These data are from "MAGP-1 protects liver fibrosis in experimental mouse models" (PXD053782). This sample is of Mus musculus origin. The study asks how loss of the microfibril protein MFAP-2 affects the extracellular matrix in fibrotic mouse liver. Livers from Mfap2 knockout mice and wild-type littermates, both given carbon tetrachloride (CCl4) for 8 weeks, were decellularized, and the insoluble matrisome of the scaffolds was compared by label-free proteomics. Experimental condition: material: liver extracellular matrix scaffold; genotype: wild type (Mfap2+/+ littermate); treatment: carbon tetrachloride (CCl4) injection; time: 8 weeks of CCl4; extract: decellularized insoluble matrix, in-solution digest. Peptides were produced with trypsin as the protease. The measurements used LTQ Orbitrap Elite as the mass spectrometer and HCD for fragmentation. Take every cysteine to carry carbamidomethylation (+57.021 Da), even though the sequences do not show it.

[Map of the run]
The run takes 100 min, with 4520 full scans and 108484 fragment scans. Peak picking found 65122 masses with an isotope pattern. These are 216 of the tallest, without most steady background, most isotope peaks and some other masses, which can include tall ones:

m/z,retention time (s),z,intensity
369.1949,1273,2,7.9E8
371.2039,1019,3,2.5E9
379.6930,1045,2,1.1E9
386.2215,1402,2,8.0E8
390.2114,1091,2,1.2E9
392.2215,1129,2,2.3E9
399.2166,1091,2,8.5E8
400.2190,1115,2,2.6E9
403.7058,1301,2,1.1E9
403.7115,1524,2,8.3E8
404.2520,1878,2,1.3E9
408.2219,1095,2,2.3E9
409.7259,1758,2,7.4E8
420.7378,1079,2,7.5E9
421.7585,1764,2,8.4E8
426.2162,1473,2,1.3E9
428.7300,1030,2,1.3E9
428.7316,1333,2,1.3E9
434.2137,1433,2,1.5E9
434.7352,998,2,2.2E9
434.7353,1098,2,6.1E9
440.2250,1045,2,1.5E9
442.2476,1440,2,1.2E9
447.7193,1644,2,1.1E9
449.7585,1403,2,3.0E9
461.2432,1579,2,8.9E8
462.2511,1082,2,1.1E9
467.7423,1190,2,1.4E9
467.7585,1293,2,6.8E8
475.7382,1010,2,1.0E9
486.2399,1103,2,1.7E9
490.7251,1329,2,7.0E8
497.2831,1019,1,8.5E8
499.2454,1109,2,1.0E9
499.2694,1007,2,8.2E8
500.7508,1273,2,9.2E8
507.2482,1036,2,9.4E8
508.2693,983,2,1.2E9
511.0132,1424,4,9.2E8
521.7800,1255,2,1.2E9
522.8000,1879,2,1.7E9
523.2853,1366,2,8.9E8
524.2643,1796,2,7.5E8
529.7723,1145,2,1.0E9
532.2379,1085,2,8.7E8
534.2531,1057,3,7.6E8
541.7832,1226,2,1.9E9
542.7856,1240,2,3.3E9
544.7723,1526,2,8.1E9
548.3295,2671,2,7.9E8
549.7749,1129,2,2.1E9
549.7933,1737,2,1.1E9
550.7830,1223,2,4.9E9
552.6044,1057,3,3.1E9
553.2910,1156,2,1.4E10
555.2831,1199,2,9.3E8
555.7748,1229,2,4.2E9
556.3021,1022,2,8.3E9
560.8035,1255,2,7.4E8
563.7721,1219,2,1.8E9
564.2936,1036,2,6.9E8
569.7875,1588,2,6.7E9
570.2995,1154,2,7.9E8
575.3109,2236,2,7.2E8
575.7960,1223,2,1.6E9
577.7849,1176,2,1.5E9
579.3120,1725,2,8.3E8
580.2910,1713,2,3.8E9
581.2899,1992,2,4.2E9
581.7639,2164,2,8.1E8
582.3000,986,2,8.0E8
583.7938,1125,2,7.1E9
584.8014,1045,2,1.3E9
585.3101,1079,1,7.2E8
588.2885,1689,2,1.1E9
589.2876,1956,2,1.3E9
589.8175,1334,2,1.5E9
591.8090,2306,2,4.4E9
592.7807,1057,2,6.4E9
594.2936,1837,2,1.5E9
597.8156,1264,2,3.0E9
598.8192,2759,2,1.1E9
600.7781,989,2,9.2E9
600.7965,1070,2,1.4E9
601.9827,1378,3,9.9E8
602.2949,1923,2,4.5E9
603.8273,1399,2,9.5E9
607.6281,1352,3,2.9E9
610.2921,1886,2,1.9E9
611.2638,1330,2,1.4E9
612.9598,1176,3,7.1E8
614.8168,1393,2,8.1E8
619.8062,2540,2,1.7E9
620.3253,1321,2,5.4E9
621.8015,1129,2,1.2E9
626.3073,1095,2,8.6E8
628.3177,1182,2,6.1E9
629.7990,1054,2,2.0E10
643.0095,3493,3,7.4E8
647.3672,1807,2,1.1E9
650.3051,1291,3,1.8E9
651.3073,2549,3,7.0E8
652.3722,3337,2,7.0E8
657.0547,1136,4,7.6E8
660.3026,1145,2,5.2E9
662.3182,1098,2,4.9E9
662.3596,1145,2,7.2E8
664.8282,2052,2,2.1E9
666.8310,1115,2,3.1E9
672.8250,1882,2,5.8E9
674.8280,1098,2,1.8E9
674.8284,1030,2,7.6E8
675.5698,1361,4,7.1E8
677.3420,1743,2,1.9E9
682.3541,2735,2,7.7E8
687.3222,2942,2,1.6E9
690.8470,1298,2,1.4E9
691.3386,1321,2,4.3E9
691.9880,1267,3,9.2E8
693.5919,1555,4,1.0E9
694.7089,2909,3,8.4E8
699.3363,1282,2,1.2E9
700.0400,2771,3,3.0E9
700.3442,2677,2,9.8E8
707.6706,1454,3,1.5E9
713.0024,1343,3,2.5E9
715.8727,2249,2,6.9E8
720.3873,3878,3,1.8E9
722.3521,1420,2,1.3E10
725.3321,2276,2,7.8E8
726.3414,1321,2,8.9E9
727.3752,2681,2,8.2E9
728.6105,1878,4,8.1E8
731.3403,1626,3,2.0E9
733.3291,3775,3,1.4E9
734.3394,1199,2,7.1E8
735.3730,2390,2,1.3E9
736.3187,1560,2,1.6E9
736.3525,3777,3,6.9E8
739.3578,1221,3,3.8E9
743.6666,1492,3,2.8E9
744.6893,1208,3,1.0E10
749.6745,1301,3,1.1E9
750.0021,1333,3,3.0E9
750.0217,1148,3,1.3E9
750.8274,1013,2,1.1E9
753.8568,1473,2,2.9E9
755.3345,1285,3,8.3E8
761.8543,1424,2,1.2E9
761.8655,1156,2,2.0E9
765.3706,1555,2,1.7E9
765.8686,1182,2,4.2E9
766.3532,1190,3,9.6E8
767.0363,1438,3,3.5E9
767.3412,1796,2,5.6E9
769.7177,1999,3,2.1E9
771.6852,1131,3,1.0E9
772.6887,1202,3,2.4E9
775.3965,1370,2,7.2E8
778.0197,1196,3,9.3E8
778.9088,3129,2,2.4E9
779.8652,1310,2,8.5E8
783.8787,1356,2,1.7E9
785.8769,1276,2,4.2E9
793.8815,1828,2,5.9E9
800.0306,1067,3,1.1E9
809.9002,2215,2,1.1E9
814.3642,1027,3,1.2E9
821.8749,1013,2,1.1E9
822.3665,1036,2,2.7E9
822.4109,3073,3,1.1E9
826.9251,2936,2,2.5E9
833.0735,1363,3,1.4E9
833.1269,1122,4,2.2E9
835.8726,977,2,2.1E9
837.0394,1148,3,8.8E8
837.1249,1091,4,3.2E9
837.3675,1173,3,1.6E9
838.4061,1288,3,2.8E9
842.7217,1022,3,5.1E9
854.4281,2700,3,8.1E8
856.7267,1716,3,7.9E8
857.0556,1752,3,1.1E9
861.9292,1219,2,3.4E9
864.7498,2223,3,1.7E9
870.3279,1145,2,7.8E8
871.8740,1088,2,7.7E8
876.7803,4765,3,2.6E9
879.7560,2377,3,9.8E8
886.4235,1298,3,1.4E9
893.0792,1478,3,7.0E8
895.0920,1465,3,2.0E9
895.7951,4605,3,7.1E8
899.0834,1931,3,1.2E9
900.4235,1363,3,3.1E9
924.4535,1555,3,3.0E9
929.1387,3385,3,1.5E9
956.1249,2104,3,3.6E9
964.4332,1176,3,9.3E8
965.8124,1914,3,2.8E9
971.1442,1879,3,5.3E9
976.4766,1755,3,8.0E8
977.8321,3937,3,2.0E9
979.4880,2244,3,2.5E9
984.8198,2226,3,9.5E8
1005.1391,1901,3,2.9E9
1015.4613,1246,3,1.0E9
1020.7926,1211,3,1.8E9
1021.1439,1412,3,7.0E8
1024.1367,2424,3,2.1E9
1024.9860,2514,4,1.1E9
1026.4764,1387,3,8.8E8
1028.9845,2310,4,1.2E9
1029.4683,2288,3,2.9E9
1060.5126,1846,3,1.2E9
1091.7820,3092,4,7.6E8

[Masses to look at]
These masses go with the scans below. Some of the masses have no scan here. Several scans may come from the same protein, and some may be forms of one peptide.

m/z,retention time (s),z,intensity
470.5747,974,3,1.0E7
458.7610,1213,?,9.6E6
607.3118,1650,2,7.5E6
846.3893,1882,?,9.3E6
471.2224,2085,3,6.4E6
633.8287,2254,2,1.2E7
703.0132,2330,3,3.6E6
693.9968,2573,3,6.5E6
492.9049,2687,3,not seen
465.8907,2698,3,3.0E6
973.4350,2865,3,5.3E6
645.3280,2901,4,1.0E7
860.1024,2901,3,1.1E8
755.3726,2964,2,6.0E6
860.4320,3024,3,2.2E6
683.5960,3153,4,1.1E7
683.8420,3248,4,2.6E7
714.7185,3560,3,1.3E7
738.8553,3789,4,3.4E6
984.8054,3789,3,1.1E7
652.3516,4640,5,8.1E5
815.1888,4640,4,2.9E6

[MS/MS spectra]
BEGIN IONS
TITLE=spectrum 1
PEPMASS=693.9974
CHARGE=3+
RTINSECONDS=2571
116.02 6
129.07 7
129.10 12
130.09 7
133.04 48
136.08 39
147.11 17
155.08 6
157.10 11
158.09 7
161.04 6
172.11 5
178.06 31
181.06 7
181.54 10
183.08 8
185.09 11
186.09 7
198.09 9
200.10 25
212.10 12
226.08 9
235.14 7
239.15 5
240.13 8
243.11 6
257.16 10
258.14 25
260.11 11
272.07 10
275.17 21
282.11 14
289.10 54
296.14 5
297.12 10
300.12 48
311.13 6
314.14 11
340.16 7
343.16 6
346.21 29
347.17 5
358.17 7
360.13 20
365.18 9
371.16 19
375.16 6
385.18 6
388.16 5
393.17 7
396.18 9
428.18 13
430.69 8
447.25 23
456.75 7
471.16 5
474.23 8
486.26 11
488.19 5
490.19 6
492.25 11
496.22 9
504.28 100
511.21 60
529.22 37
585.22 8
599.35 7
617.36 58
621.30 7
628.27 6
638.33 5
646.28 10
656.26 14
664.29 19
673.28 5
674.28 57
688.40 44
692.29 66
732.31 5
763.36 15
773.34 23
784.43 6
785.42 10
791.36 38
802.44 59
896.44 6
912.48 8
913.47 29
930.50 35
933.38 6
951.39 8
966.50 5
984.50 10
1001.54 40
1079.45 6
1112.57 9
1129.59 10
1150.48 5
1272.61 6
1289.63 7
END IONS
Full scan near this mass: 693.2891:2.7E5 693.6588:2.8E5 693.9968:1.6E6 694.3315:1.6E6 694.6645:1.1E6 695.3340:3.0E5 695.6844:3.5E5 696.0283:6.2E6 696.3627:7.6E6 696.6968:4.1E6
Fragment matches: 147.11 (y1); 275.17 (y2); 346.21 (y3); 447.25 (y4); 504.28 (y5); 617.36 (y6); 688.40 (y7); 802.44 (y8); 930.50 (y9); 1001.54 (y10); 1129.59 (y11); 1289.63 (y12); 185.09 (b2); 300.12 (b3); 371.16 (b4); 428.18 (b5); 529.22 (b6); 692.29 (b7); 791.36 (b8); 951.39 (b9); 1079.45 (b10); 1150.48 (b11); 129.10 (y1-H2O); 130.09 (y1-NH3); 257.16 (y2-H2O); 258.14 (y2-NH3); 486.26 (y5-H2O); 599.35 (y6-H2O); 784.43 (y8-H2O); 785.42 (y8-NH3); 912.48 (y9-H2O); 913.47 (y9-NH3); 456.75 (y9-H2O²⁺); 984.50 (y10-NH3); 1112.57 (y11-NH3); 1272.61 (y12-NH3); 282.11 (b3-H2O); 511.21 (b6-H2O); 674.28 (b7-H2O); 773.34 (b8-H2O); 933.38 (b9-H2O); 157.10 (a2); 343.16 (a4); 664.29 (a7); 763.36 (a8); 129.07 (int(AG)); 158.09 (int(NA-CO)); 172.11 (int(QA-CO)); 186.09 (int(NA)); 200.10 (int(QA)); 243.11 (int(QN)); 260.11 (int(VC)); 289.10 (int(CQ)); 314.14 (int(AQN)); 358.17 (int(GTAQ)); 360.13 (int(CQA)); 385.18 (int(AQNA)); 388.16 (int(VCQ)); 393.17 (int(AGTY)); 488.19 (int(CQAQ)); 133.04 (immonium C(cam)); 136.08 (immonium Y)
Best hit: PSDAGTYVCQAQNALGTAQK 0.99
From: Basement membrane-specific heparan sulfate proteoglycan core protein (Hspg2, E9PZ16)

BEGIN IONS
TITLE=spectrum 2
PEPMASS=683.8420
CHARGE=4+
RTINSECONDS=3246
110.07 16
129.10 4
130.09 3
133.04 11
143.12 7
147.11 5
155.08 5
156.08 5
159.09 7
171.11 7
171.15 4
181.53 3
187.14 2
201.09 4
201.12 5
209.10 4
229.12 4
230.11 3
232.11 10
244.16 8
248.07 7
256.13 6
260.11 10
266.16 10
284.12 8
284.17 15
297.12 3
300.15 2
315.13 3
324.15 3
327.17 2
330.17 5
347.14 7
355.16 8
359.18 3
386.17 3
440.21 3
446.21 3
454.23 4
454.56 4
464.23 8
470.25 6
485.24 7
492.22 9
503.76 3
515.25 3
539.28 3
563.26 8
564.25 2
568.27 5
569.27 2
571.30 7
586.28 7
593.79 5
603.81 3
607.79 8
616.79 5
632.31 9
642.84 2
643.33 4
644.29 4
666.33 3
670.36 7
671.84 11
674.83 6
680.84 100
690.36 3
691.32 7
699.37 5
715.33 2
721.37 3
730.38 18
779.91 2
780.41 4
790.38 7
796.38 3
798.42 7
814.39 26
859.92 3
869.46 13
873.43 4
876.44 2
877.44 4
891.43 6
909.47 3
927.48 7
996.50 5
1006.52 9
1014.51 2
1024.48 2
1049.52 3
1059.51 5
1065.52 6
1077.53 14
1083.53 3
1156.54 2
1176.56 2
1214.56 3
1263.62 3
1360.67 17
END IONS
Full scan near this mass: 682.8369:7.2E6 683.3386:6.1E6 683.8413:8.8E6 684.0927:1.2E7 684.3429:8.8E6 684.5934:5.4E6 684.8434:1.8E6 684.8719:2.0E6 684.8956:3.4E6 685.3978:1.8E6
Fragment matches: 147.11 (y1); 284.17 (y2); 470.25 (y3); 571.30 (y4); 670.36 (y5); 798.42 (y6); 869.46 (y7); 1006.52 (y8); 503.76 (y8²⁺); 539.28 (y9²⁺); 603.81 (y10²⁺); 1263.62 (y11); 632.31 (y11²⁺); 1360.67 (y12); 680.84 (y12²⁺); 454.23 (y12³⁺); 730.38 (y13²⁺); 779.91 (y14²⁺); 859.92 (y15²⁺); 171.11 (b2); 300.15 (b3); 485.24 (b5); 586.28 (b6); 699.37 (b7); 814.39 (b8); 927.48 (b9); 1014.51 (b10); 129.10 (y1-H2O); 130.09 (y1-NH3); 266.16 (y2-H2O); 327.17 (y5-NH3²⁺); 780.41 (y6-H2O); 671.84 (y12-H2O²⁺); 721.37 (y13-H2O²⁺); 1065.52 (y19-NH3²⁺); 568.27 (b6-H2O); 796.38 (b8-H2O); 909.47 (b9-H2O); 996.50 (b10-H2O); 1156.54 (b11-H2O); 143.12 (a2); 155.08 (int(PG)); 201.09 (int(AE)); 201.12 (int(LS)); 209.10 (int(AH)); 229.12 (int(LD)); 230.11 (int(QT)); 232.11 (int(CV-CO)); 248.07 (int(SC)); 260.11 (int(CV)); 284.12 (int(PGQ[Deamidated])); 297.12 (int(EGQ-H2O)); 315.13 (int(EGQ)); 324.15 (int(WH)); 330.17 (int(TLD)); 347.14 (int(SCV)); 355.16 (int(PGQ[Deamidated]A)); 359.18 (int(CVV)); 386.17 (int(AEGQ)); 446.21 (int(SCVV)); 492.22 (int(PGQ[Deamidated]AH)); 563.26 (int(PGQ[Deamidated]AHA)); 110.07 (immonium H); 133.04 (immonium C(cam)); 159.09 (immonium W); 454.56 (y12³⁺ iso1)
Best hit: VAEGQTLDLSCVVPGQ[Deamidated]AHAQVTWHK 0.98
From: Basement membrane-specific heparan sulfate proteoglycan core protein (Hspg2, E9PZ16)

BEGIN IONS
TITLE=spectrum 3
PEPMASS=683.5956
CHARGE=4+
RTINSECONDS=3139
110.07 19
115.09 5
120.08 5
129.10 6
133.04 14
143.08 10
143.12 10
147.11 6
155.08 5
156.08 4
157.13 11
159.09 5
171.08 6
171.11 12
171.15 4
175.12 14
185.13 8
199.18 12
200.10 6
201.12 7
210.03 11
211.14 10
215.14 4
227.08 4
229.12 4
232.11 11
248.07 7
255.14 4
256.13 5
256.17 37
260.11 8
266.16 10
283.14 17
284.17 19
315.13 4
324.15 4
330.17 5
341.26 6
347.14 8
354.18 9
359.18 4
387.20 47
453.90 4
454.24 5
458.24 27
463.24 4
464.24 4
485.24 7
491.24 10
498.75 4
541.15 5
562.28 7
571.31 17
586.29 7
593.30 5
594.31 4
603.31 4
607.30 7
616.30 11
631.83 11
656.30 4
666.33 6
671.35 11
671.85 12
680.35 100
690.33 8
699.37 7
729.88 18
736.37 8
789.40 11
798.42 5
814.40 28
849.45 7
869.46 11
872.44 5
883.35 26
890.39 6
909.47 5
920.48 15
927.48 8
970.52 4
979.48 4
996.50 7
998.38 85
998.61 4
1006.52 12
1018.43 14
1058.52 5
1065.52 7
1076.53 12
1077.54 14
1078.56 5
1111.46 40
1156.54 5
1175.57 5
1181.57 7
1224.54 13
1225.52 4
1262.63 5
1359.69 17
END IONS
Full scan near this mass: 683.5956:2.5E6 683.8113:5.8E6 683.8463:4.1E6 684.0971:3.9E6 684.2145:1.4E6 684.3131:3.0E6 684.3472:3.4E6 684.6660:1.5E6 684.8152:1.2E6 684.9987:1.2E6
Compared with scan 2, the neutral mass is about 0.99 Da lighter. Shared peaks include that scan's b7, b8, b9, y1, y2, y6, y7 and y8. Shifted by that mass, divided by the ion's charge: scan 2's y10²⁺ to 603.31, y11 to 1262.63, y11²⁺ to 631.83, y12 to 1359.69, y12²⁺ to 680.35.
Fragment matches: 147.11 (y1); 284.17 (y2); 798.42 (y6); 869.46 (y7); 1006.52 (y8); 1077.54 (y9); 603.31 (y10²⁺); 1262.63 (y11); 631.83 (y11²⁺); 1359.69 (y12); 680.35 (y12²⁺); 453.90 (y12³⁺); 729.88 (y13²⁺); 171.11 (b2); 485.24 (b5); 586.29 (b6); 699.37 (b7); 814.40 (b8); 927.48 (b9); 129.10 (y1-H2O); 266.16 (y2-H2O); 594.31 (y10-H2O²⁺); 671.35 (y12-H2O²⁺); 671.85 (y12-NH3²⁺); 909.47 (b9-H2O); 996.50 (b10-H2O); 1156.54 (b11-H2O); 143.12 (a2); 283.14 (int(PGQ)); 315.13 (int(EGQ)); 330.17 (int(TLD)); 347.14 (int(SCV)); 354.18 (int(PGQA)); 359.18 (int(CVV)); 387.20 (int(VTW)); 491.24 (int(PGQAH)); 562.28 (int(PGQAHA)); 110.07 (immonium H); 133.04 (immonium C(cam)); 159.09 (immonium W); 454.24 (y12³⁺ iso1)
Best hit: VAEGQTLDLSCVVPGQAHAQVTWHK 0.99
From: Basement membrane-specific heparan sulfate proteoglycan core protein (Hspg2, E9PZ16)

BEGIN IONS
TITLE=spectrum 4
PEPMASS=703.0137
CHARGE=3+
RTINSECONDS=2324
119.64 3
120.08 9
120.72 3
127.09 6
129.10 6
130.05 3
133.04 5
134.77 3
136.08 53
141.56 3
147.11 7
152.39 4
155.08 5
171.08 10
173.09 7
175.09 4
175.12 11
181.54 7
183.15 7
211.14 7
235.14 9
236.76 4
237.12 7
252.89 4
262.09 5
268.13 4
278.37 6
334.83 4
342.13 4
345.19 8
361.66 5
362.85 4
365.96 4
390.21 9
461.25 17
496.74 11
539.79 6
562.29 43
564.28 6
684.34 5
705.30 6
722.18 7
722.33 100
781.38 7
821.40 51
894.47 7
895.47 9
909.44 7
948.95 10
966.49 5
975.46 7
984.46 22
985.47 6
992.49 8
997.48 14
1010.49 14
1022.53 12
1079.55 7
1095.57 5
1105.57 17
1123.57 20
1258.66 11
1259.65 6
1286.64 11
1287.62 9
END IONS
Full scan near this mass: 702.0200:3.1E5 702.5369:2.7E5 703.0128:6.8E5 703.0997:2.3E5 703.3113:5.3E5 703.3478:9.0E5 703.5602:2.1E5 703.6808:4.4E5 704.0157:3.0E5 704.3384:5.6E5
Fragment matches: 175.12 (y1); 390.21 (y3); 461.25 (y4); 562.29 (y5); 722.33 (y6); 361.66 (y6²⁺); 821.40 (y7); 984.46 (y8); 948.95 (y17²⁺); 997.48 (y18²⁺); 211.14 (b2); 894.47 (b8); 1022.53 (b10); 1123.57 (b11); 1286.64 (b12); 705.30 (y6-NH3); 1105.57 (b11-H2O); 183.15 (a2); 1095.57 (a11); 155.08 (int(TA-H2O)); 173.09 (int(TA)); 262.09 (int(CT)); 342.13 (int(PED)); 133.04 (immonium C(cam)); 136.08 (immonium Y)
Best hit: LPSVRPEDAGTYVCTATNR 0.99
From: Basement membrane-specific heparan sulfate proteoglycan core protein (Hspg2, E9PZ16)

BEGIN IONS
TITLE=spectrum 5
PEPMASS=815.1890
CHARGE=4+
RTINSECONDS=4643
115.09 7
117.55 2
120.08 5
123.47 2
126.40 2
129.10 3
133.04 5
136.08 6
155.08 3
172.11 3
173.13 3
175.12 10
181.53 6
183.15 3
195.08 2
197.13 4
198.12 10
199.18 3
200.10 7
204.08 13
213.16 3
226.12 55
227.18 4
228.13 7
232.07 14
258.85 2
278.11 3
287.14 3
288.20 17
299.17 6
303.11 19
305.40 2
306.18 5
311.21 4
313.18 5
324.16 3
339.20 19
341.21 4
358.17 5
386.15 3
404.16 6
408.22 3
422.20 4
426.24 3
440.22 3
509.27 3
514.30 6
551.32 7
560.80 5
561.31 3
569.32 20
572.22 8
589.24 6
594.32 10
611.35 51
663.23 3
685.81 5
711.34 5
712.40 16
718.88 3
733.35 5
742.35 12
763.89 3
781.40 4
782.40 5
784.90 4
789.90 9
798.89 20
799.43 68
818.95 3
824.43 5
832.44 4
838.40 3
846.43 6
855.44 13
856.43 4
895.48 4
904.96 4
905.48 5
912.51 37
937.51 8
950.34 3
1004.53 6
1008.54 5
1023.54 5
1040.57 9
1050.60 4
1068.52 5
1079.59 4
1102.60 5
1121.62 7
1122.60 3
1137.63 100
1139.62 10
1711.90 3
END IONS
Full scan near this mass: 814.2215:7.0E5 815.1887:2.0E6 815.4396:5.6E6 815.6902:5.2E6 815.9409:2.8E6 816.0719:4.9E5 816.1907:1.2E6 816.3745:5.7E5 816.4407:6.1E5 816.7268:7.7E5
Fragment matches: 175.12 (y1); 288.20 (y2); 514.30 (y4); 611.35 (y5); 306.18 (y5²⁺); 712.40 (y6); 799.43 (y7); 912.51 (y8); 1040.57 (y9); 1137.63 (y10); 569.32 (y10²⁺); 232.07 (b2); 303.11 (b3); 404.16 (b4); 589.24 (b6); 685.81 (b14²⁺); 742.35 (b15²⁺); 798.89 (b16²⁺); 855.44 (b17²⁺); 1004.53 (b20²⁺); 594.32 (y5-NH3); 782.40 (y7-NH3); 1023.54 (y9-NH3); 560.80 (y10-NH3²⁺); 386.15 (b4-H2O); 572.22 (b6-NH3); 733.35 (b15-H2O²⁺); 789.90 (b16-H2O²⁺); 846.43 (b17-H2O²⁺); 133.04 (a1); 204.08 (a2); 172.11 (int(QA-CO)); 198.12 (int(PQ-CO)); 199.18 (int(LL-CO)); 200.10 (int(QA)); 213.16 (int(VL)); 226.12 (int(PQ)); 227.18 (int(LL)); 228.13 (int(VQ)); 287.14 (int(ATN)); 299.17 (int(VQA)); 313.18 (int(QAL)); 339.20 (int(LPQ)); 358.17 (int(AATN)); 426.24 (int(PQIS))
Best hit: CAATNAAGTTQSHVLLLVQALPQISTPPEIR 0.99
From: Basement membrane-specific heparan sulfate proteoglycan core protein (Hspg2, E9PZ16)

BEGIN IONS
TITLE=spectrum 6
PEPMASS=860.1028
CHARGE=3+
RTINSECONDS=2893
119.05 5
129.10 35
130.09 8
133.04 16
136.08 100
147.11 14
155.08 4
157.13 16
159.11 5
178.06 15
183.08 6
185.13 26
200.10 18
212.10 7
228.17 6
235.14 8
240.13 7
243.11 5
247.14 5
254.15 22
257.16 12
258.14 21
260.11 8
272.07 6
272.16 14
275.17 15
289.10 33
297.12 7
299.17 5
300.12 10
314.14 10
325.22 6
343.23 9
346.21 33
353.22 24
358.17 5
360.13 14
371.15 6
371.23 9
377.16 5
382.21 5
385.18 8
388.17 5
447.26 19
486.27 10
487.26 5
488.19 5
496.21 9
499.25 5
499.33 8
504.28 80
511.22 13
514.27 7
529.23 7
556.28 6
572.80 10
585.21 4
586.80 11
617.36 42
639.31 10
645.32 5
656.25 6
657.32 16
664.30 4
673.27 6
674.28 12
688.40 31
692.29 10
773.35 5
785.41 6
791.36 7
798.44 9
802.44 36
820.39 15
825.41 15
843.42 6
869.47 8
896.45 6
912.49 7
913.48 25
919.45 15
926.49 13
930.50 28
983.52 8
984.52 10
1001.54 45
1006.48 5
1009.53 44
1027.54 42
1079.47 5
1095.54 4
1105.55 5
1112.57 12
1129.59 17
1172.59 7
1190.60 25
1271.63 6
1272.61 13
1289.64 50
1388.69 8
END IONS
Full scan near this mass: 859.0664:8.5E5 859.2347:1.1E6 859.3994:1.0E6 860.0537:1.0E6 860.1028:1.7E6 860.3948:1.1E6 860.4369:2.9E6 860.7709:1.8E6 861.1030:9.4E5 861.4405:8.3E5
Relative to scan 1, the neutral mass is about 498.32 Da heavier. Shared peaks include that scan's y4, y5, y6, y7, y8, y9, y10 and y11. Shifted by that mass: scan 1's b3 to 798.44 (b8 here), b4 to 869.47 (b9 here), b5 to 926.49 (b10 here), b6 to 1027.54 (b11 here), b7 to 1190.60 (b12 here).
Fragment matches: 147.11 (y1); 275.17 (y2); 346.21 (y3); 447.26 (y4); 504.28 (y5); 617.36 (y6); 688.40 (y7); 802.44 (y8); 930.50 (y9); 1001.54 (y10); 1129.59 (y11); 645.32 (y12²⁺); 1388.69 (y13); 185.13 (b2); 272.16 (b3); 371.23 (b4); 499.33 (b5); 798.44 (b8); 869.47 (b9); 926.49 (b10); 1027.54 (b11); 514.27 (b11²⁺); 1190.60 (b12); 129.10 (y1-H2O); 130.09 (y1-NH3); 257.16 (y2-H2O); 258.14 (y2-NH3); 486.27 (y5-H2O); 785.41 (y8-NH3); 912.49 (y9-H2O); 913.48 (y9-NH3); 983.52 (y10-H2O); 984.52 (y10-NH3); 1112.57 (y11-NH3); 1095.54 (y21-H2O²⁺); 254.15 (b3-H2O); 353.22 (b4-H2O); 1009.53 (b11-H2O); 1172.59 (b12-H2O); 586.80 (b12-H2O²⁺); 157.13 (a2); 343.23 (a4); 200.10 (int(QA)); 228.17 (int(VK)); 243.11 (int(QN)); 260.11 (int(VC)); 289.10 (int(CQ)); 299.17 (int(NAL)); 300.12 (int(PSD)); 314.14 (int(AQN)); 325.22 (int(VKP)); 358.17 (int(GTAQ)); 360.13 (int(CQA)); 371.15 (int(PSDA)); 385.18 (int(AQNA)); 388.17 (int(VCQ)); 488.19 (int(CQAQ)); 529.23 (int(PSDAGT)); 133.04 (immonium C(cam)); 136.08 (immonium Y)
Best hit: IASVKPSDAGTYVCQAQNALGTAQK 0.99
From: Basement membrane-specific heparan sulfate proteoglycan core protein (Hspg2, E9PZ16)

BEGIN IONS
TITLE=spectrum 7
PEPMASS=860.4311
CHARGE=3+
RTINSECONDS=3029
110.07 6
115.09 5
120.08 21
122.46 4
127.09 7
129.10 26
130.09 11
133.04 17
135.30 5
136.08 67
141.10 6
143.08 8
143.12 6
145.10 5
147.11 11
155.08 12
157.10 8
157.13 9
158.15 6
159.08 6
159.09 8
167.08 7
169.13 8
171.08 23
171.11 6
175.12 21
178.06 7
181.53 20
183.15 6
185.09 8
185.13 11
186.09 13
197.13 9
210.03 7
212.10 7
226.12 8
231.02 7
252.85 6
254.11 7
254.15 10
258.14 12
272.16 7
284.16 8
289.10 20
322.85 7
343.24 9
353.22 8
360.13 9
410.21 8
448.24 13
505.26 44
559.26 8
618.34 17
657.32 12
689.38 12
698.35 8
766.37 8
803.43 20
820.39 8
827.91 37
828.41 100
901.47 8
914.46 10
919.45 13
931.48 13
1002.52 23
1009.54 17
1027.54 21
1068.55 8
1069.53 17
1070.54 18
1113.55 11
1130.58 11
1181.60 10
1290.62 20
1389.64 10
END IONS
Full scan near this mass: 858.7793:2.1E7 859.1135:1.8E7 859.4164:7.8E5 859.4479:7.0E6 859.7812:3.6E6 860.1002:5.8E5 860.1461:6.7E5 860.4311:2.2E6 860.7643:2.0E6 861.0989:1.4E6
Against scan 6, this peptide measures about 0.98 Da heavier. Shared peaks include that scan's b2, b3, b11 and y1. Moved by the same mass: scan 6's y4 to 448.24, y5 to 505.26, y6 to 618.34, y7 to 689.38, y8 to 803.43.
Fragment matches: 147.11 (y1); 448.24 (y4); 505.26 (y5); 618.34 (y6); 689.38 (y7); 803.43 (y8); 931.48 (y9); 1002.52 (y10); 1130.58 (y11); 1290.62 (y12); 185.13 (b2); 272.16 (b3); 1027.54 (b11); 129.10 (y1-H2O); 130.09 (y1-NH3); 258.14 (y2-H2O); 914.46 (y9-NH3); 1113.55 (y11-NH3); 254.15 (b3-H2O); 353.22 (b4-H2O); 1009.54 (b11-H2O); 157.13 (a2); 360.13 (int(CQA)); 133.04 (immonium C(cam)); 136.08 (immonium Y)
Best hit: IASVKPSDAGTYVCQAQNALGTAQ[Deamidated]K 0.95
From: Basement membrane-specific heparan sulfate proteoglycan core protein (Hspg2, E9PZ16)

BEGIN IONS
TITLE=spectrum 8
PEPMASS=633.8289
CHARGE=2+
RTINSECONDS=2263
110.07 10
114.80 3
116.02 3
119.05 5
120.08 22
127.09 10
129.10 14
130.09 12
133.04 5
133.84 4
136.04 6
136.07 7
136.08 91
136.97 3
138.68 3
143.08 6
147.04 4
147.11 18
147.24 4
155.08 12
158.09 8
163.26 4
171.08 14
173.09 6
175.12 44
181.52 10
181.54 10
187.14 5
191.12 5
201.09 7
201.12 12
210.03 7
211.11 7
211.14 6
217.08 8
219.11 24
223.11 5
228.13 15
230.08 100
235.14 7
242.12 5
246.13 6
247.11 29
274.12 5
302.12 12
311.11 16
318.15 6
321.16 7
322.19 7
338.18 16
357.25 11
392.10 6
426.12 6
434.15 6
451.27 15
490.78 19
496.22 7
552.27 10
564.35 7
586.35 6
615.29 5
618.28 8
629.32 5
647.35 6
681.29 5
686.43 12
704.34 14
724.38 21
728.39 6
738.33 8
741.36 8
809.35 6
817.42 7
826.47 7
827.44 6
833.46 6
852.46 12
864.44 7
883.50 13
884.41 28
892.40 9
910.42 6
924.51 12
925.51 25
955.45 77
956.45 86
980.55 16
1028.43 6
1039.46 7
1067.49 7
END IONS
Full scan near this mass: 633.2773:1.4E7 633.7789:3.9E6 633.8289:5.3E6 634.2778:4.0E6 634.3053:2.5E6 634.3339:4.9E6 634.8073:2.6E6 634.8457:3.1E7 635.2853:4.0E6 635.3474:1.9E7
Fragment matches: -
Best hit: no peptide assigned

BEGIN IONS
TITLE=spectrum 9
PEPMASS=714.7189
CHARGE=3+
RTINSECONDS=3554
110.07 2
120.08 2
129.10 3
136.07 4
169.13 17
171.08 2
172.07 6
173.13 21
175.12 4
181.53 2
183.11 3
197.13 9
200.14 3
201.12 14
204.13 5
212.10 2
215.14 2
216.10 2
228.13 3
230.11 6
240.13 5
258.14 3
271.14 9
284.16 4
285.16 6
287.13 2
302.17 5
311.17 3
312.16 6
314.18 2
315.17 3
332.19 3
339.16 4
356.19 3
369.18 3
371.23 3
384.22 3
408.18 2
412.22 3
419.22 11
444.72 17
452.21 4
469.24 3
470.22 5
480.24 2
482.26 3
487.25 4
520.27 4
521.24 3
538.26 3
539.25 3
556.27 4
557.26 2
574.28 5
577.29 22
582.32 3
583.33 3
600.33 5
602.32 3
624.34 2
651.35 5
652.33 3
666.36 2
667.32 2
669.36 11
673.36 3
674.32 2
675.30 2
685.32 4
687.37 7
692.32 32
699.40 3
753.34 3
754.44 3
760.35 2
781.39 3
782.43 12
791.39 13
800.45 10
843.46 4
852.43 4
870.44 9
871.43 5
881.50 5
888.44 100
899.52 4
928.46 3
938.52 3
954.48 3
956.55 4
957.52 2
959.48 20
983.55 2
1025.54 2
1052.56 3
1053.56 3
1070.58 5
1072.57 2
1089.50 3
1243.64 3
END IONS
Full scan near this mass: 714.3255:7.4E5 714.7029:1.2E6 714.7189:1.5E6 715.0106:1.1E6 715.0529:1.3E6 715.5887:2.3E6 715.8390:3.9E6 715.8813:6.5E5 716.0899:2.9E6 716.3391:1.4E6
Fragment matches: 204.13 (y2); 332.19 (y3); 419.22 (y4); 520.27 (y5); 577.29 (y6); 692.32 (y7); 791.39 (y8); 888.44 (y9); 444.72 (y9²⁺); 959.48 (y10); 480.24 (y10²⁺); 1243.64 (y13); 201.12 (b2); 302.17 (b3); 487.25 (b5); 574.28 (b6); 687.37 (b7); 800.45 (b8); 899.52 (b9); 956.55 (b10); 1070.58 (b11); 129.10 (y1-H2O); 314.18 (y3-H2O); 315.17 (y3-NH3); 675.30 (y7-NH3); 183.11 (b2-H2O); 284.16 (b3-H2O); 412.22 (b4-H2O); 469.24 (b5-H2O); 470.22 (b5-NH3); 556.27 (b6-H2O); 669.36 (b7-H2O); 881.50 (b9-H2O); 938.52 (b10-H2O); 1053.56 (b11-NH3); 173.13 (a2); 169.13 (int(PV-CO)); 172.07 (int(GN)); 197.13 (int(PV)); 200.14 (int(NL-CO)); 212.10 (int(TQ-H2O)); 215.14 (int(LT)); 216.10 (int(SQ)); 228.13 (int(NL)); 230.11 (int(TQ)); 240.13 (int(GSL-H2O)); 258.14 (int(GSL)); 271.14 (int(VGN)); 285.16 (int(GNL)); 287.13 (int(TQG)); 312.16 (int(PVN[Deamidated])); 356.19 (int(GNLA)); 369.18 (int(PVN[Deamidated]G)); 371.23 (int(GSLI)); 384.22 (int(IVGN))
Best hit: SLTQGSLIVGNLAPVN[Deamidated]GTSQGK 0.99
From: Basement membrane-specific heparan sulfate proteoglycan core protein (Hspg2, E9PZ16)

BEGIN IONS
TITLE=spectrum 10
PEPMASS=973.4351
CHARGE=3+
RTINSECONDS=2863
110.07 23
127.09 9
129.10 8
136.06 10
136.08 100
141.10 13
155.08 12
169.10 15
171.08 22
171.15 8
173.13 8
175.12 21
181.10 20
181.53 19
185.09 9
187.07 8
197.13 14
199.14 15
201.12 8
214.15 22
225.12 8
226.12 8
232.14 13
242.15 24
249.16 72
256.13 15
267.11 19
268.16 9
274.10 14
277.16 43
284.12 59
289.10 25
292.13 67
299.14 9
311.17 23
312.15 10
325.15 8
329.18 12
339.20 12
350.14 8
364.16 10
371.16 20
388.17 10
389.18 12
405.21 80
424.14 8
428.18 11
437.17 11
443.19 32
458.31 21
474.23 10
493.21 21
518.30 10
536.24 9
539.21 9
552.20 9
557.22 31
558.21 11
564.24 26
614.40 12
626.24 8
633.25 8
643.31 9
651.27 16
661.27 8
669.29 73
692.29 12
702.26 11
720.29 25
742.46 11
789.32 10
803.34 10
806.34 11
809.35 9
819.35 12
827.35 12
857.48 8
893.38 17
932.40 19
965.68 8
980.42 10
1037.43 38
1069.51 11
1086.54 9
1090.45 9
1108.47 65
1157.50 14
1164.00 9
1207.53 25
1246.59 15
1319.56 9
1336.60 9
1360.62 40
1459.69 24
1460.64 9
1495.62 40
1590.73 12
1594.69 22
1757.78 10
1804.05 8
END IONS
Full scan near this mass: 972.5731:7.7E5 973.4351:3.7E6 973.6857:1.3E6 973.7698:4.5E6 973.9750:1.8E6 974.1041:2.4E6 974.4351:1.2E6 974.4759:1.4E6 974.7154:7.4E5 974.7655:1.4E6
Fragment matches: 443.19 (y4); 669.29 (y6); 806.34 (y7); 893.38 (y8); 980.42 (y9); 1037.43 (y10); 1108.47 (y11); 1207.53 (y12); 1495.62 (y14); 1594.69 (y15); 1757.78 (y16); 1157.50 (y22²⁺); 277.16 (b2); 405.21 (b3); 518.30 (b4); 651.27 (y6-H2O); 1090.45 (y11-H2O); 789.32 (y15-NH3²⁺); 249.16 (a2); 256.13 (int(SPA)); 274.10 (int(ADS)); 284.12 (int(PAD)); 311.17 (int(QLS-H2O)); 329.18 (int(QLS)); 350.14 (int(GEY)); 364.16 (int(HPE)); 371.16 (int(SPAD)); 428.18 (int(PADSG)); 437.17 (int(SGEY)); 493.21 (int(PEHE)); 557.22 (int(PADSGE)); 564.24 (int(PEHEA)); 110.07 (immonium H); 136.08 (immonium Y)
Best hit: LYQLSPADSGEYVCQVAGSSHPEHEAS 0.99
From: Basement membrane-specific heparan sulfate proteoglycan core protein (Hspg2, E9PZ16)

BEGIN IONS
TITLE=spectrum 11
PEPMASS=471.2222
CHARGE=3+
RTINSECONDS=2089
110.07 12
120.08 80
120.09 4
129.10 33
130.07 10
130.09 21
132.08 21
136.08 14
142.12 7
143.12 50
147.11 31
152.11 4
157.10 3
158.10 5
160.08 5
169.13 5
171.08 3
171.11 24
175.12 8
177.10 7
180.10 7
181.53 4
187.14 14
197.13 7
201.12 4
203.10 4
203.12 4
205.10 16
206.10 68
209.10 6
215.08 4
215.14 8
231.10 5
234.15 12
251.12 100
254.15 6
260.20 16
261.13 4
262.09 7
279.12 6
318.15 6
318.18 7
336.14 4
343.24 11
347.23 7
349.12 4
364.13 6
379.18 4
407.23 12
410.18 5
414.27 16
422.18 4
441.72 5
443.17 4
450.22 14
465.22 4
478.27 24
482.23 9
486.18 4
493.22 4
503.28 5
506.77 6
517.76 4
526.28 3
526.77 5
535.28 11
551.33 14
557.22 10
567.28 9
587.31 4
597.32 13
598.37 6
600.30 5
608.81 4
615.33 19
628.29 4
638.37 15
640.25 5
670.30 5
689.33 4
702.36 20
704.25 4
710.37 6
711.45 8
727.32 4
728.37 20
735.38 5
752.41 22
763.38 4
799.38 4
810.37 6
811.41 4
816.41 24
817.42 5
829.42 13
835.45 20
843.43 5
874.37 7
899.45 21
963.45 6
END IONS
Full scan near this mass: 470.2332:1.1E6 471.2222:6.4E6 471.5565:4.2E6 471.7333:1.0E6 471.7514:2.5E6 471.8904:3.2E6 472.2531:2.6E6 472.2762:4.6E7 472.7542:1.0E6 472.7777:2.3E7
Fragment matches: 147.11 (y1); 260.20 (y2); 407.23 (y3); 478.27 (y4); 615.33 (y5); 702.36 (y6); 816.41 (y7); 963.45 (y8); 482.23 (y8²⁺); 567.28 (y10²⁺); 279.12 (b2); 336.14 (b3); 129.10 (y1-H2O); 130.09 (y1-NH3); 343.24 (y3-CH4SO); 414.27 (y4-CH4SO); 551.33 (y5-CH4SO); 638.37 (y6-CH4SO); 752.41 (y7-CH4SO); 799.38 (y7-NH3); 899.45 (y8-CH4SO); 450.22 (y8-CH4SO²⁺); 535.28 (y10-CH4SO²⁺); 251.12 (a2); 465.22 (precursor-H2O³⁺); 318.15 (int(GLM[Oxidation])); 318.18 (int(FGL)); 349.12 (int(M[Oxidation]NS)); 410.18 (int(NSHA)); 486.18 (int(M[Oxidation]NSH)); 110.07 (immonium H); 120.08 (immonium F)
Best hit: MFGLM[Oxidation]NSHAM[Oxidation]LK 0.99
From: Basement membrane-specific heparan sulfate proteoglycan core protein (Hspg2, E9PZ16)

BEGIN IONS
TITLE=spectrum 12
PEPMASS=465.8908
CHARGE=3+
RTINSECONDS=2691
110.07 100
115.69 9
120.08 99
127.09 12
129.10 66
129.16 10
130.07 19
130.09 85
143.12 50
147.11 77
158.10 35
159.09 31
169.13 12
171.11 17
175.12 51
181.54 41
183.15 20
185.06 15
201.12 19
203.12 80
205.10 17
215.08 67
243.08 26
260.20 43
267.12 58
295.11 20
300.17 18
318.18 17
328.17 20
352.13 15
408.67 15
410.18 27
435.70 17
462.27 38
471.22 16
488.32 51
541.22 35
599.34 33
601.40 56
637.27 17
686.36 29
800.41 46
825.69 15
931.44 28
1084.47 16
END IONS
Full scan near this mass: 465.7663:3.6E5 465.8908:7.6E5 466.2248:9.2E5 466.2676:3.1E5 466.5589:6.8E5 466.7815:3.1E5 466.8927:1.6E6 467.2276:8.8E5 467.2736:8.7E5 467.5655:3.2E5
Relative to scan 11, this peptide measures about 15.99 Da lighter. Shared peaks include scan 11's y1 and y2. Moved by the same mass: that scan's y4 to 462.27, y5 to 599.34, y6 to 686.36, y7 to 800.41.
Fragment matches: 147.11 (y1); 260.20 (y2); 462.27 (y4); 599.34 (y5); 300.17 (y5²⁺); 686.36 (y6); 800.41 (y7); 295.11 (b2); 352.13 (b3); 129.10 (y1-H2O); 130.09 (y1-NH3); 267.12 (a2); 143.12 (int(GL-CO)); 171.11 (int(GL)); 205.10 (int(FG)); 318.18 (int(FGL)); 410.18 (int(NSHA)); 110.07 (immonium H); 120.08 (immonium F)
Best hit: M[Oxidation]FGLMNSHAMLK 0.99
From: Basement membrane-specific heparan sulfate proteoglycan core protein (Hspg2, E9PZ16)

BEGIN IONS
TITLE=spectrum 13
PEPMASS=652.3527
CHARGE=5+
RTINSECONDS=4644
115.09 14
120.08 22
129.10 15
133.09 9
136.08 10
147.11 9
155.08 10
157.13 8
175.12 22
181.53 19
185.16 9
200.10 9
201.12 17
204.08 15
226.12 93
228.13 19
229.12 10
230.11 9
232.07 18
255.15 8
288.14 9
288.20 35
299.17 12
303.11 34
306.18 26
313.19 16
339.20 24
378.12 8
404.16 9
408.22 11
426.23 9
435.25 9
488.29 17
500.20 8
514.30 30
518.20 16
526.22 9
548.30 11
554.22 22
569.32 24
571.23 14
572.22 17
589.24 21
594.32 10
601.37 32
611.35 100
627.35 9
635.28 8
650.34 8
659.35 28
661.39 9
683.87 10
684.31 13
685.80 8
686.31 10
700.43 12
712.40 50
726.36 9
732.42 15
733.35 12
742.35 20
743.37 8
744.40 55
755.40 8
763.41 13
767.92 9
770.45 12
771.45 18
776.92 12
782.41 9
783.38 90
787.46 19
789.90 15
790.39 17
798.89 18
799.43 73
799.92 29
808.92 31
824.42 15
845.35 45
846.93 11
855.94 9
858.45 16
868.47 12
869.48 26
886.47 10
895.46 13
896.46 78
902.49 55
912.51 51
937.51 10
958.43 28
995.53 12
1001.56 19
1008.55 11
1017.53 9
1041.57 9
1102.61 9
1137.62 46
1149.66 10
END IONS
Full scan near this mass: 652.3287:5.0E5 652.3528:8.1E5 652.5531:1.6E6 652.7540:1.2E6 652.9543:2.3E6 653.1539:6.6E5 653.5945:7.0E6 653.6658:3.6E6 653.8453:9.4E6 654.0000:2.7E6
The same neutral mass as scan 5, in a different charge state and at about the same time. The peaks in common include scan 5's y4, y5, y5²⁺, y6, y7, y8, y10 and y10²⁺.
Fragment matches: 175.12 (y1); 288.20 (y2); 514.30 (y4); 611.35 (y5); 306.18 (y5²⁺); 712.40 (y6); 799.43 (y7); 912.51 (y8); 1137.62 (y10); 569.32 (y10²⁺); 232.07 (b2); 303.11 (b3); 404.16 (b4); 518.20 (b5); 589.24 (b6); 685.80 (b14²⁺); 742.35 (b15²⁺); 798.89 (b16²⁺); 594.32 (y5-NH3); 782.41 (y7-NH3); 500.20 (b5-H2O); 571.23 (b6-H2O); 572.22 (b6-NH3); 733.35 (b15-H2O²⁺); 846.93 (b17-NH3²⁺); 896.46 (b18-NH3²⁺); 204.08 (a2); 200.10 (int(QA)); 201.12 (int(IS)); 226.12 (int(PQ)); 228.13 (int(VQ)); 230.11 (int(TQ)); 299.17 (int(VQA)); 313.19 (int(QAL)); 339.20 (int(LPQ)); 426.23 (int(PQIS))
Best hit: CAATNAAGTTQSHVLLLVQALPQISTPPEIR 0.99
From: Basement membrane-specific heparan sulfate proteoglycan core protein (Hspg2, E9PZ16)

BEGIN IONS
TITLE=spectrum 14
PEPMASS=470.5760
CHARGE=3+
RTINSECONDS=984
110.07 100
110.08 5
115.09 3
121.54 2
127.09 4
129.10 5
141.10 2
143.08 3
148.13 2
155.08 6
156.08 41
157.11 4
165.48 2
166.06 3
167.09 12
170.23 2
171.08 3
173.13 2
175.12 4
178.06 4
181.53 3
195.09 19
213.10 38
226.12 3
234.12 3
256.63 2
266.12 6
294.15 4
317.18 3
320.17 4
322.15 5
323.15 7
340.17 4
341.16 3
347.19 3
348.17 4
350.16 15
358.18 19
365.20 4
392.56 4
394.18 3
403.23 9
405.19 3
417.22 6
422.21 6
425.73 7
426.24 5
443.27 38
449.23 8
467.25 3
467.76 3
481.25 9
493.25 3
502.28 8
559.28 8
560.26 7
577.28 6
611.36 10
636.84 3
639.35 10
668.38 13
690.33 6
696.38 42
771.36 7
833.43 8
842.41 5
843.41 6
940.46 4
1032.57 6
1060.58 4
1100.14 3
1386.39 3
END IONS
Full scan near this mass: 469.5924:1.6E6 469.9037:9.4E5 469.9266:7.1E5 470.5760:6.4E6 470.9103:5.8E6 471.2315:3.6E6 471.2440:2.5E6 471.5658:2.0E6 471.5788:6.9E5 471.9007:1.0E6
Fragment matches: 156.08 (y1); 213.10 (y2); 350.16 (y3); 449.23 (y4); 577.28 (y5); 771.36 (y7); 842.41 (y8); 358.18 (b4); 639.35 (b7); 696.38 (b8); 833.43 (b9); 417.22 (b9²⁺); 481.25 (b10²⁺); 1060.58 (b11); 195.09 (y2-H2O); 560.26 (y5-NH3); 340.17 (b4-H2O); 341.16 (b4-NH3); 611.36 (a7); 668.38 (a8); 1032.57 (a11); 226.12 (int(PAG)); 266.12 (int(HQ)); 294.15 (int(VHG)); 323.15 (int(GHQ)); 365.20 (int(HQV)); 422.21 (int(GHQV)); 110.07 (immonium H)
Best hit: RGGSLPAGHQVHGH 0.99
From: Basement membrane-specific heparan sulfate proteoglycan core protein (Hspg2, E9PZ16)

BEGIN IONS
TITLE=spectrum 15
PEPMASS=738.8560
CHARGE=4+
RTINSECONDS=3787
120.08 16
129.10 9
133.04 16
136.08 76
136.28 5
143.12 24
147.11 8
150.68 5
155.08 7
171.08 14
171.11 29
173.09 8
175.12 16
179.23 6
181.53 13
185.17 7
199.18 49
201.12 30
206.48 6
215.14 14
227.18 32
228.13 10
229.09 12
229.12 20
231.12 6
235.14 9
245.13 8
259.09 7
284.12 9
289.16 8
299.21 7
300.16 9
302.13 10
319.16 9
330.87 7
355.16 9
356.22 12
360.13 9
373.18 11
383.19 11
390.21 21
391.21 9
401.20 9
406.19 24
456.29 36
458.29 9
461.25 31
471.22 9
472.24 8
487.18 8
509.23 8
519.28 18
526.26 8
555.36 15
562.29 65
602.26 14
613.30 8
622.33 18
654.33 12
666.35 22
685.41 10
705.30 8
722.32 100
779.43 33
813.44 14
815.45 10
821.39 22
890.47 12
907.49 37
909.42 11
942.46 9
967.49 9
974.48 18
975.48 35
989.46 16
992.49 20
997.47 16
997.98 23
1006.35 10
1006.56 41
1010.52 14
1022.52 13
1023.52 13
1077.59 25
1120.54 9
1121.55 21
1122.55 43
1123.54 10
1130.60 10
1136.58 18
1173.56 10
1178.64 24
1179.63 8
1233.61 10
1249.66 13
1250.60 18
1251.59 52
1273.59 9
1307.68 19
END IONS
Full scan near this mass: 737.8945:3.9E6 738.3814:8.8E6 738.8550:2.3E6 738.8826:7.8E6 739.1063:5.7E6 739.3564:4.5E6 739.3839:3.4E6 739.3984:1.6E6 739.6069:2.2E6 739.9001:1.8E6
Against scan 4, the neutral mass is about 845.38 Da heavier. Shared peaks include that scan's y1, y3, y4, y5, y6, y7 and y18²⁺.
Fragment matches: 175.12 (y1); 289.16 (y2); 390.21 (y3); 461.25 (y4); 562.29 (y5); 722.32 (y6); 821.39 (y7); 997.47 (y18²⁺); 471.22 (b4); 602.26 (b5); 705.30 (y6-NH3); 1273.59 (b23-NH3²⁺); 215.14 (a2); 360.13 (int(NNM)); 133.04 (immonium C(cam)); 136.08 (immonium Y); 997.98 (y18²⁺ iso1)
Best hit: LENNMLMLPSVRPEDAGTYVCTATNR 0.90
From: Basement membrane-specific heparan sulfate proteoglycan core protein (Hspg2, E9PZ16)
Probably co-isolated: LIEFCEEVPALR (2+), giving 227.18 (b2); 356.22 (b3); 456.29 (y4); 555.36 (y5); 1120.54 (y9)

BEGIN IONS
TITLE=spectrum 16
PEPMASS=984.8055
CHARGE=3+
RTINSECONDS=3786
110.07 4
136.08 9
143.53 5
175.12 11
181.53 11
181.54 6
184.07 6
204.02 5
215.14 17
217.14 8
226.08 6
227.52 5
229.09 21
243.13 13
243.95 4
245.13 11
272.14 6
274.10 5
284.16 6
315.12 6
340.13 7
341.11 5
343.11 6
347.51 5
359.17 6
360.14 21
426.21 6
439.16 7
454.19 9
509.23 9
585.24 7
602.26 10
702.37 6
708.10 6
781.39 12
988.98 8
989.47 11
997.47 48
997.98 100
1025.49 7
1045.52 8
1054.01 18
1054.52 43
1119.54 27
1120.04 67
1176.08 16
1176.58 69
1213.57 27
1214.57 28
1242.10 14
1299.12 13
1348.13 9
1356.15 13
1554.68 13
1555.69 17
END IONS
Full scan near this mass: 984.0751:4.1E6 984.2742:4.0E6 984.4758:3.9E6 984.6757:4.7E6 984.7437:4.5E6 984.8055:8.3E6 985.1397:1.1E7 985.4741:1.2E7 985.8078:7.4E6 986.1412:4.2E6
Same neutral mass as scan 15, at another charge and at about the same time. Recurring here: that scan's b5, y1 and y18²⁺.
Fragment matches: 175.12 (y1); 1213.57 (y11); 1554.68 (y14); 997.47 (y18²⁺); 1054.01 (y19²⁺); 1119.54 (y20²⁺); 1176.08 (y21²⁺); 243.13 (b2); 602.26 (b5); 272.14 (y2-NH3); 454.19 (b4-NH3); 585.24 (b5-NH3); 215.14 (a2); 284.16 (int(PSV)); 359.17 (int(NML)); 360.14 (int(NNM)); 136.08 (immonium Y); 997.98 (y18²⁺ iso1); 1120.04 (y20²⁺ iso1); 1214.57 (y11 iso1); 1555.69 (y14 iso1)
Best hit: LENNMLMLPSVRPEDAGTYVCTATNR 0.90
From: Basement membrane-specific heparan sulfate proteoglycan core protein (Hspg2, E9PZ16)

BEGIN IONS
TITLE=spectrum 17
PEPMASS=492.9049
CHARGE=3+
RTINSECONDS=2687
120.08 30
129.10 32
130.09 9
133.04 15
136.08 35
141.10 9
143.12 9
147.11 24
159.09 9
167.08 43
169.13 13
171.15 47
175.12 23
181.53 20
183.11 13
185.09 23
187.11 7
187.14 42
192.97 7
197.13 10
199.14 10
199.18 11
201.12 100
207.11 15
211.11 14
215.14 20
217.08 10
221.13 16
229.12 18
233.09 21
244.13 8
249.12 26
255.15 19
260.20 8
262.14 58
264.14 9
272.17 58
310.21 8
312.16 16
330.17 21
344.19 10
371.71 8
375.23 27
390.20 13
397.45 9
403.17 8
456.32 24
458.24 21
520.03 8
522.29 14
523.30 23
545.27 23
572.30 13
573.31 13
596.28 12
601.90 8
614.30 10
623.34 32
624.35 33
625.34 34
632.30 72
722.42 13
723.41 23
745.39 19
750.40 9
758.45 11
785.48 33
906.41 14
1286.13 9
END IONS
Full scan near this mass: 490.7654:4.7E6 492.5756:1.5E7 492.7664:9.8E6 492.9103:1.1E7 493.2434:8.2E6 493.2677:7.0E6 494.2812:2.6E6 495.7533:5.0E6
Fragment matches: 175.12 (y1); 272.17 (y2); 458.24 (y4); 545.27 (y5); 632.30 (y6); 745.39 (y7); 229.12 (b2); 330.17 (b3); 572.30 (b5); 255.15 (y2-NH3); 614.30 (y6-H2O); 211.11 (b2-H2O); 312.16 (b3-H2O); 201.12 (a2); 403.17 (int(LEC)); 133.04 (immonium C(cam))
Best hit: DITLECISSGEPR 0.99
From: Basement membrane-specific heparan sulfate proteoglycan core protein (Hspg2, E9PZ16)

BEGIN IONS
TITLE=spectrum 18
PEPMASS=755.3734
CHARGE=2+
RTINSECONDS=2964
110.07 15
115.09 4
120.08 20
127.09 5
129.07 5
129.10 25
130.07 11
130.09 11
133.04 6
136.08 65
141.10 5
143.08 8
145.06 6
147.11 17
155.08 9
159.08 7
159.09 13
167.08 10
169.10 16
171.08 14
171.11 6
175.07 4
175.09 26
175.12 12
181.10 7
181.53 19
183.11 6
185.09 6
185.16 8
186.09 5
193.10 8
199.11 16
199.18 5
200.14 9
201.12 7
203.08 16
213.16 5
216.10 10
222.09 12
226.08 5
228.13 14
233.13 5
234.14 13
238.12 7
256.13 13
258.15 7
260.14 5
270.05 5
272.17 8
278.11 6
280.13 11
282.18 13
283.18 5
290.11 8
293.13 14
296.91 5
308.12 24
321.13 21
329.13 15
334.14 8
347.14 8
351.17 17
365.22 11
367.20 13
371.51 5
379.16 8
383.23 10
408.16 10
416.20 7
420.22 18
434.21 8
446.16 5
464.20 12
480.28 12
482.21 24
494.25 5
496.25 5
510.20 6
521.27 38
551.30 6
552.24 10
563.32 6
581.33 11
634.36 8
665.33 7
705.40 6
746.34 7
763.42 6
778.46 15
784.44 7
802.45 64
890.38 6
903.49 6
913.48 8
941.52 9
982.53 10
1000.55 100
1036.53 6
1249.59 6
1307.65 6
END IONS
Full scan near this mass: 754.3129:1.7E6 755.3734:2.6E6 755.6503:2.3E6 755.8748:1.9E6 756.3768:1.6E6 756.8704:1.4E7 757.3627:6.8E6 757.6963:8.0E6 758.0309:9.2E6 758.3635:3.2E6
Fragment matches: 147.11 (y1); 234.14 (y2); 420.22 (y3); 521.27 (y4); 634.36 (y5); 705.40 (y6); 802.45 (y7); 903.49 (y8); 1000.55 (y9); 1307.65 (y12); 203.08 (b2); 290.11 (b3); 347.14 (b4); 510.20 (b5); 129.10 (y1-H2O); 130.09 (y1-NH3); 784.44 (y7-H2O); 982.53 (y9-H2O); 329.13 (b4-H2O); 175.09 (a2); 482.21 (a5); 216.10 (int(ASG)); 282.18 (int(PAI)); 308.12 (int(SGY)); 367.20 (int(PTPA)); 379.16 (int(ASGY)); 383.23 (int(TPAI)); 480.28 (int(PTPAI)); 581.33 (int(PTPAIT)); 136.08 (immonium Y); 159.09 (immonium W)
Best hit: MASGYPTPAITWSK 0.99
From: Basement membrane-specific heparan sulfate proteoglycan core protein (Hspg2, E9PZ16)

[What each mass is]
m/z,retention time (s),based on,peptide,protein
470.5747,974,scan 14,RGGSLPAGHQVHGH,Hspg2
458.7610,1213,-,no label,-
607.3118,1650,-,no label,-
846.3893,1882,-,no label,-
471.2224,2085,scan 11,MFGLM[Oxidation]NSHAM[Oxidation]LK,Hspg2
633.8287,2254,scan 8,no label,-
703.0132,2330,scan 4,LPSVRPEDAGTYVCTATNR,Hspg2
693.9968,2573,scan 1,PSDAGTYVCQAQNALGTAQK,Hspg2
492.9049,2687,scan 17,DITLECISSGEPR,Hspg2
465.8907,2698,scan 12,M[Oxidation]FGLMNSHAMLK,Hspg2
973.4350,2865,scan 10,LYQLSPADSGEYVCQVAGSSHPEHEAS,Hspg2
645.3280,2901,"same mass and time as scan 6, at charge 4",IASVKPSDAGTYVCQAQNALGTAQK,Hspg2
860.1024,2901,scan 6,IASVKPSDAGTYVCQAQNALGTAQK,Hspg2
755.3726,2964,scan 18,MASGYPTPAITWSK,Hspg2
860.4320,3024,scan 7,IASVKPSDAGTYVCQAQNALGTAQ[Deamidated]K,Hspg2
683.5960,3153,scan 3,VAEGQTLDLSCVVPGQAHAQVTWHK,Hspg2
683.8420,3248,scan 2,VAEGQTLDLSCVVPGQ[Deamidated]AHAQVTWHK,Hspg2
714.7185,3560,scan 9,SLTQGSLIVGNLAPVN[Deamidated]GTSQGK,Hspg2
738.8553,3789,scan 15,LENNMLMLPSVRPEDAGTYVCTATNR,Hspg2
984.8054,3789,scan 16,LENNMLMLPSVRPEDAGTYVCTATNR,Hspg2
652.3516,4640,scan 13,CAATNAAGTTQSHVLLLVQALPQISTPPEIR,Hspg2
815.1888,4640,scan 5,CAATNAAGTTQSHVLLLVQALPQISTPPEIR,Hspg2

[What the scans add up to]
- Scans 1, 2, 3, 4, 5, 6, 7, 9, 10, 11, 12, 13, 14, 15, 16, 17 and 18: 12 peptides of Basement membrane-specific heparan sulfate proteoglycan core protein (Hspg2, E9PZ16). These scans cover residues 2835-2873, 2975-3001, 3126-3138, 3156-3192, 3551-3581, 3593-3606, 3617-3642 and 3758-3779 of its 4383 residues.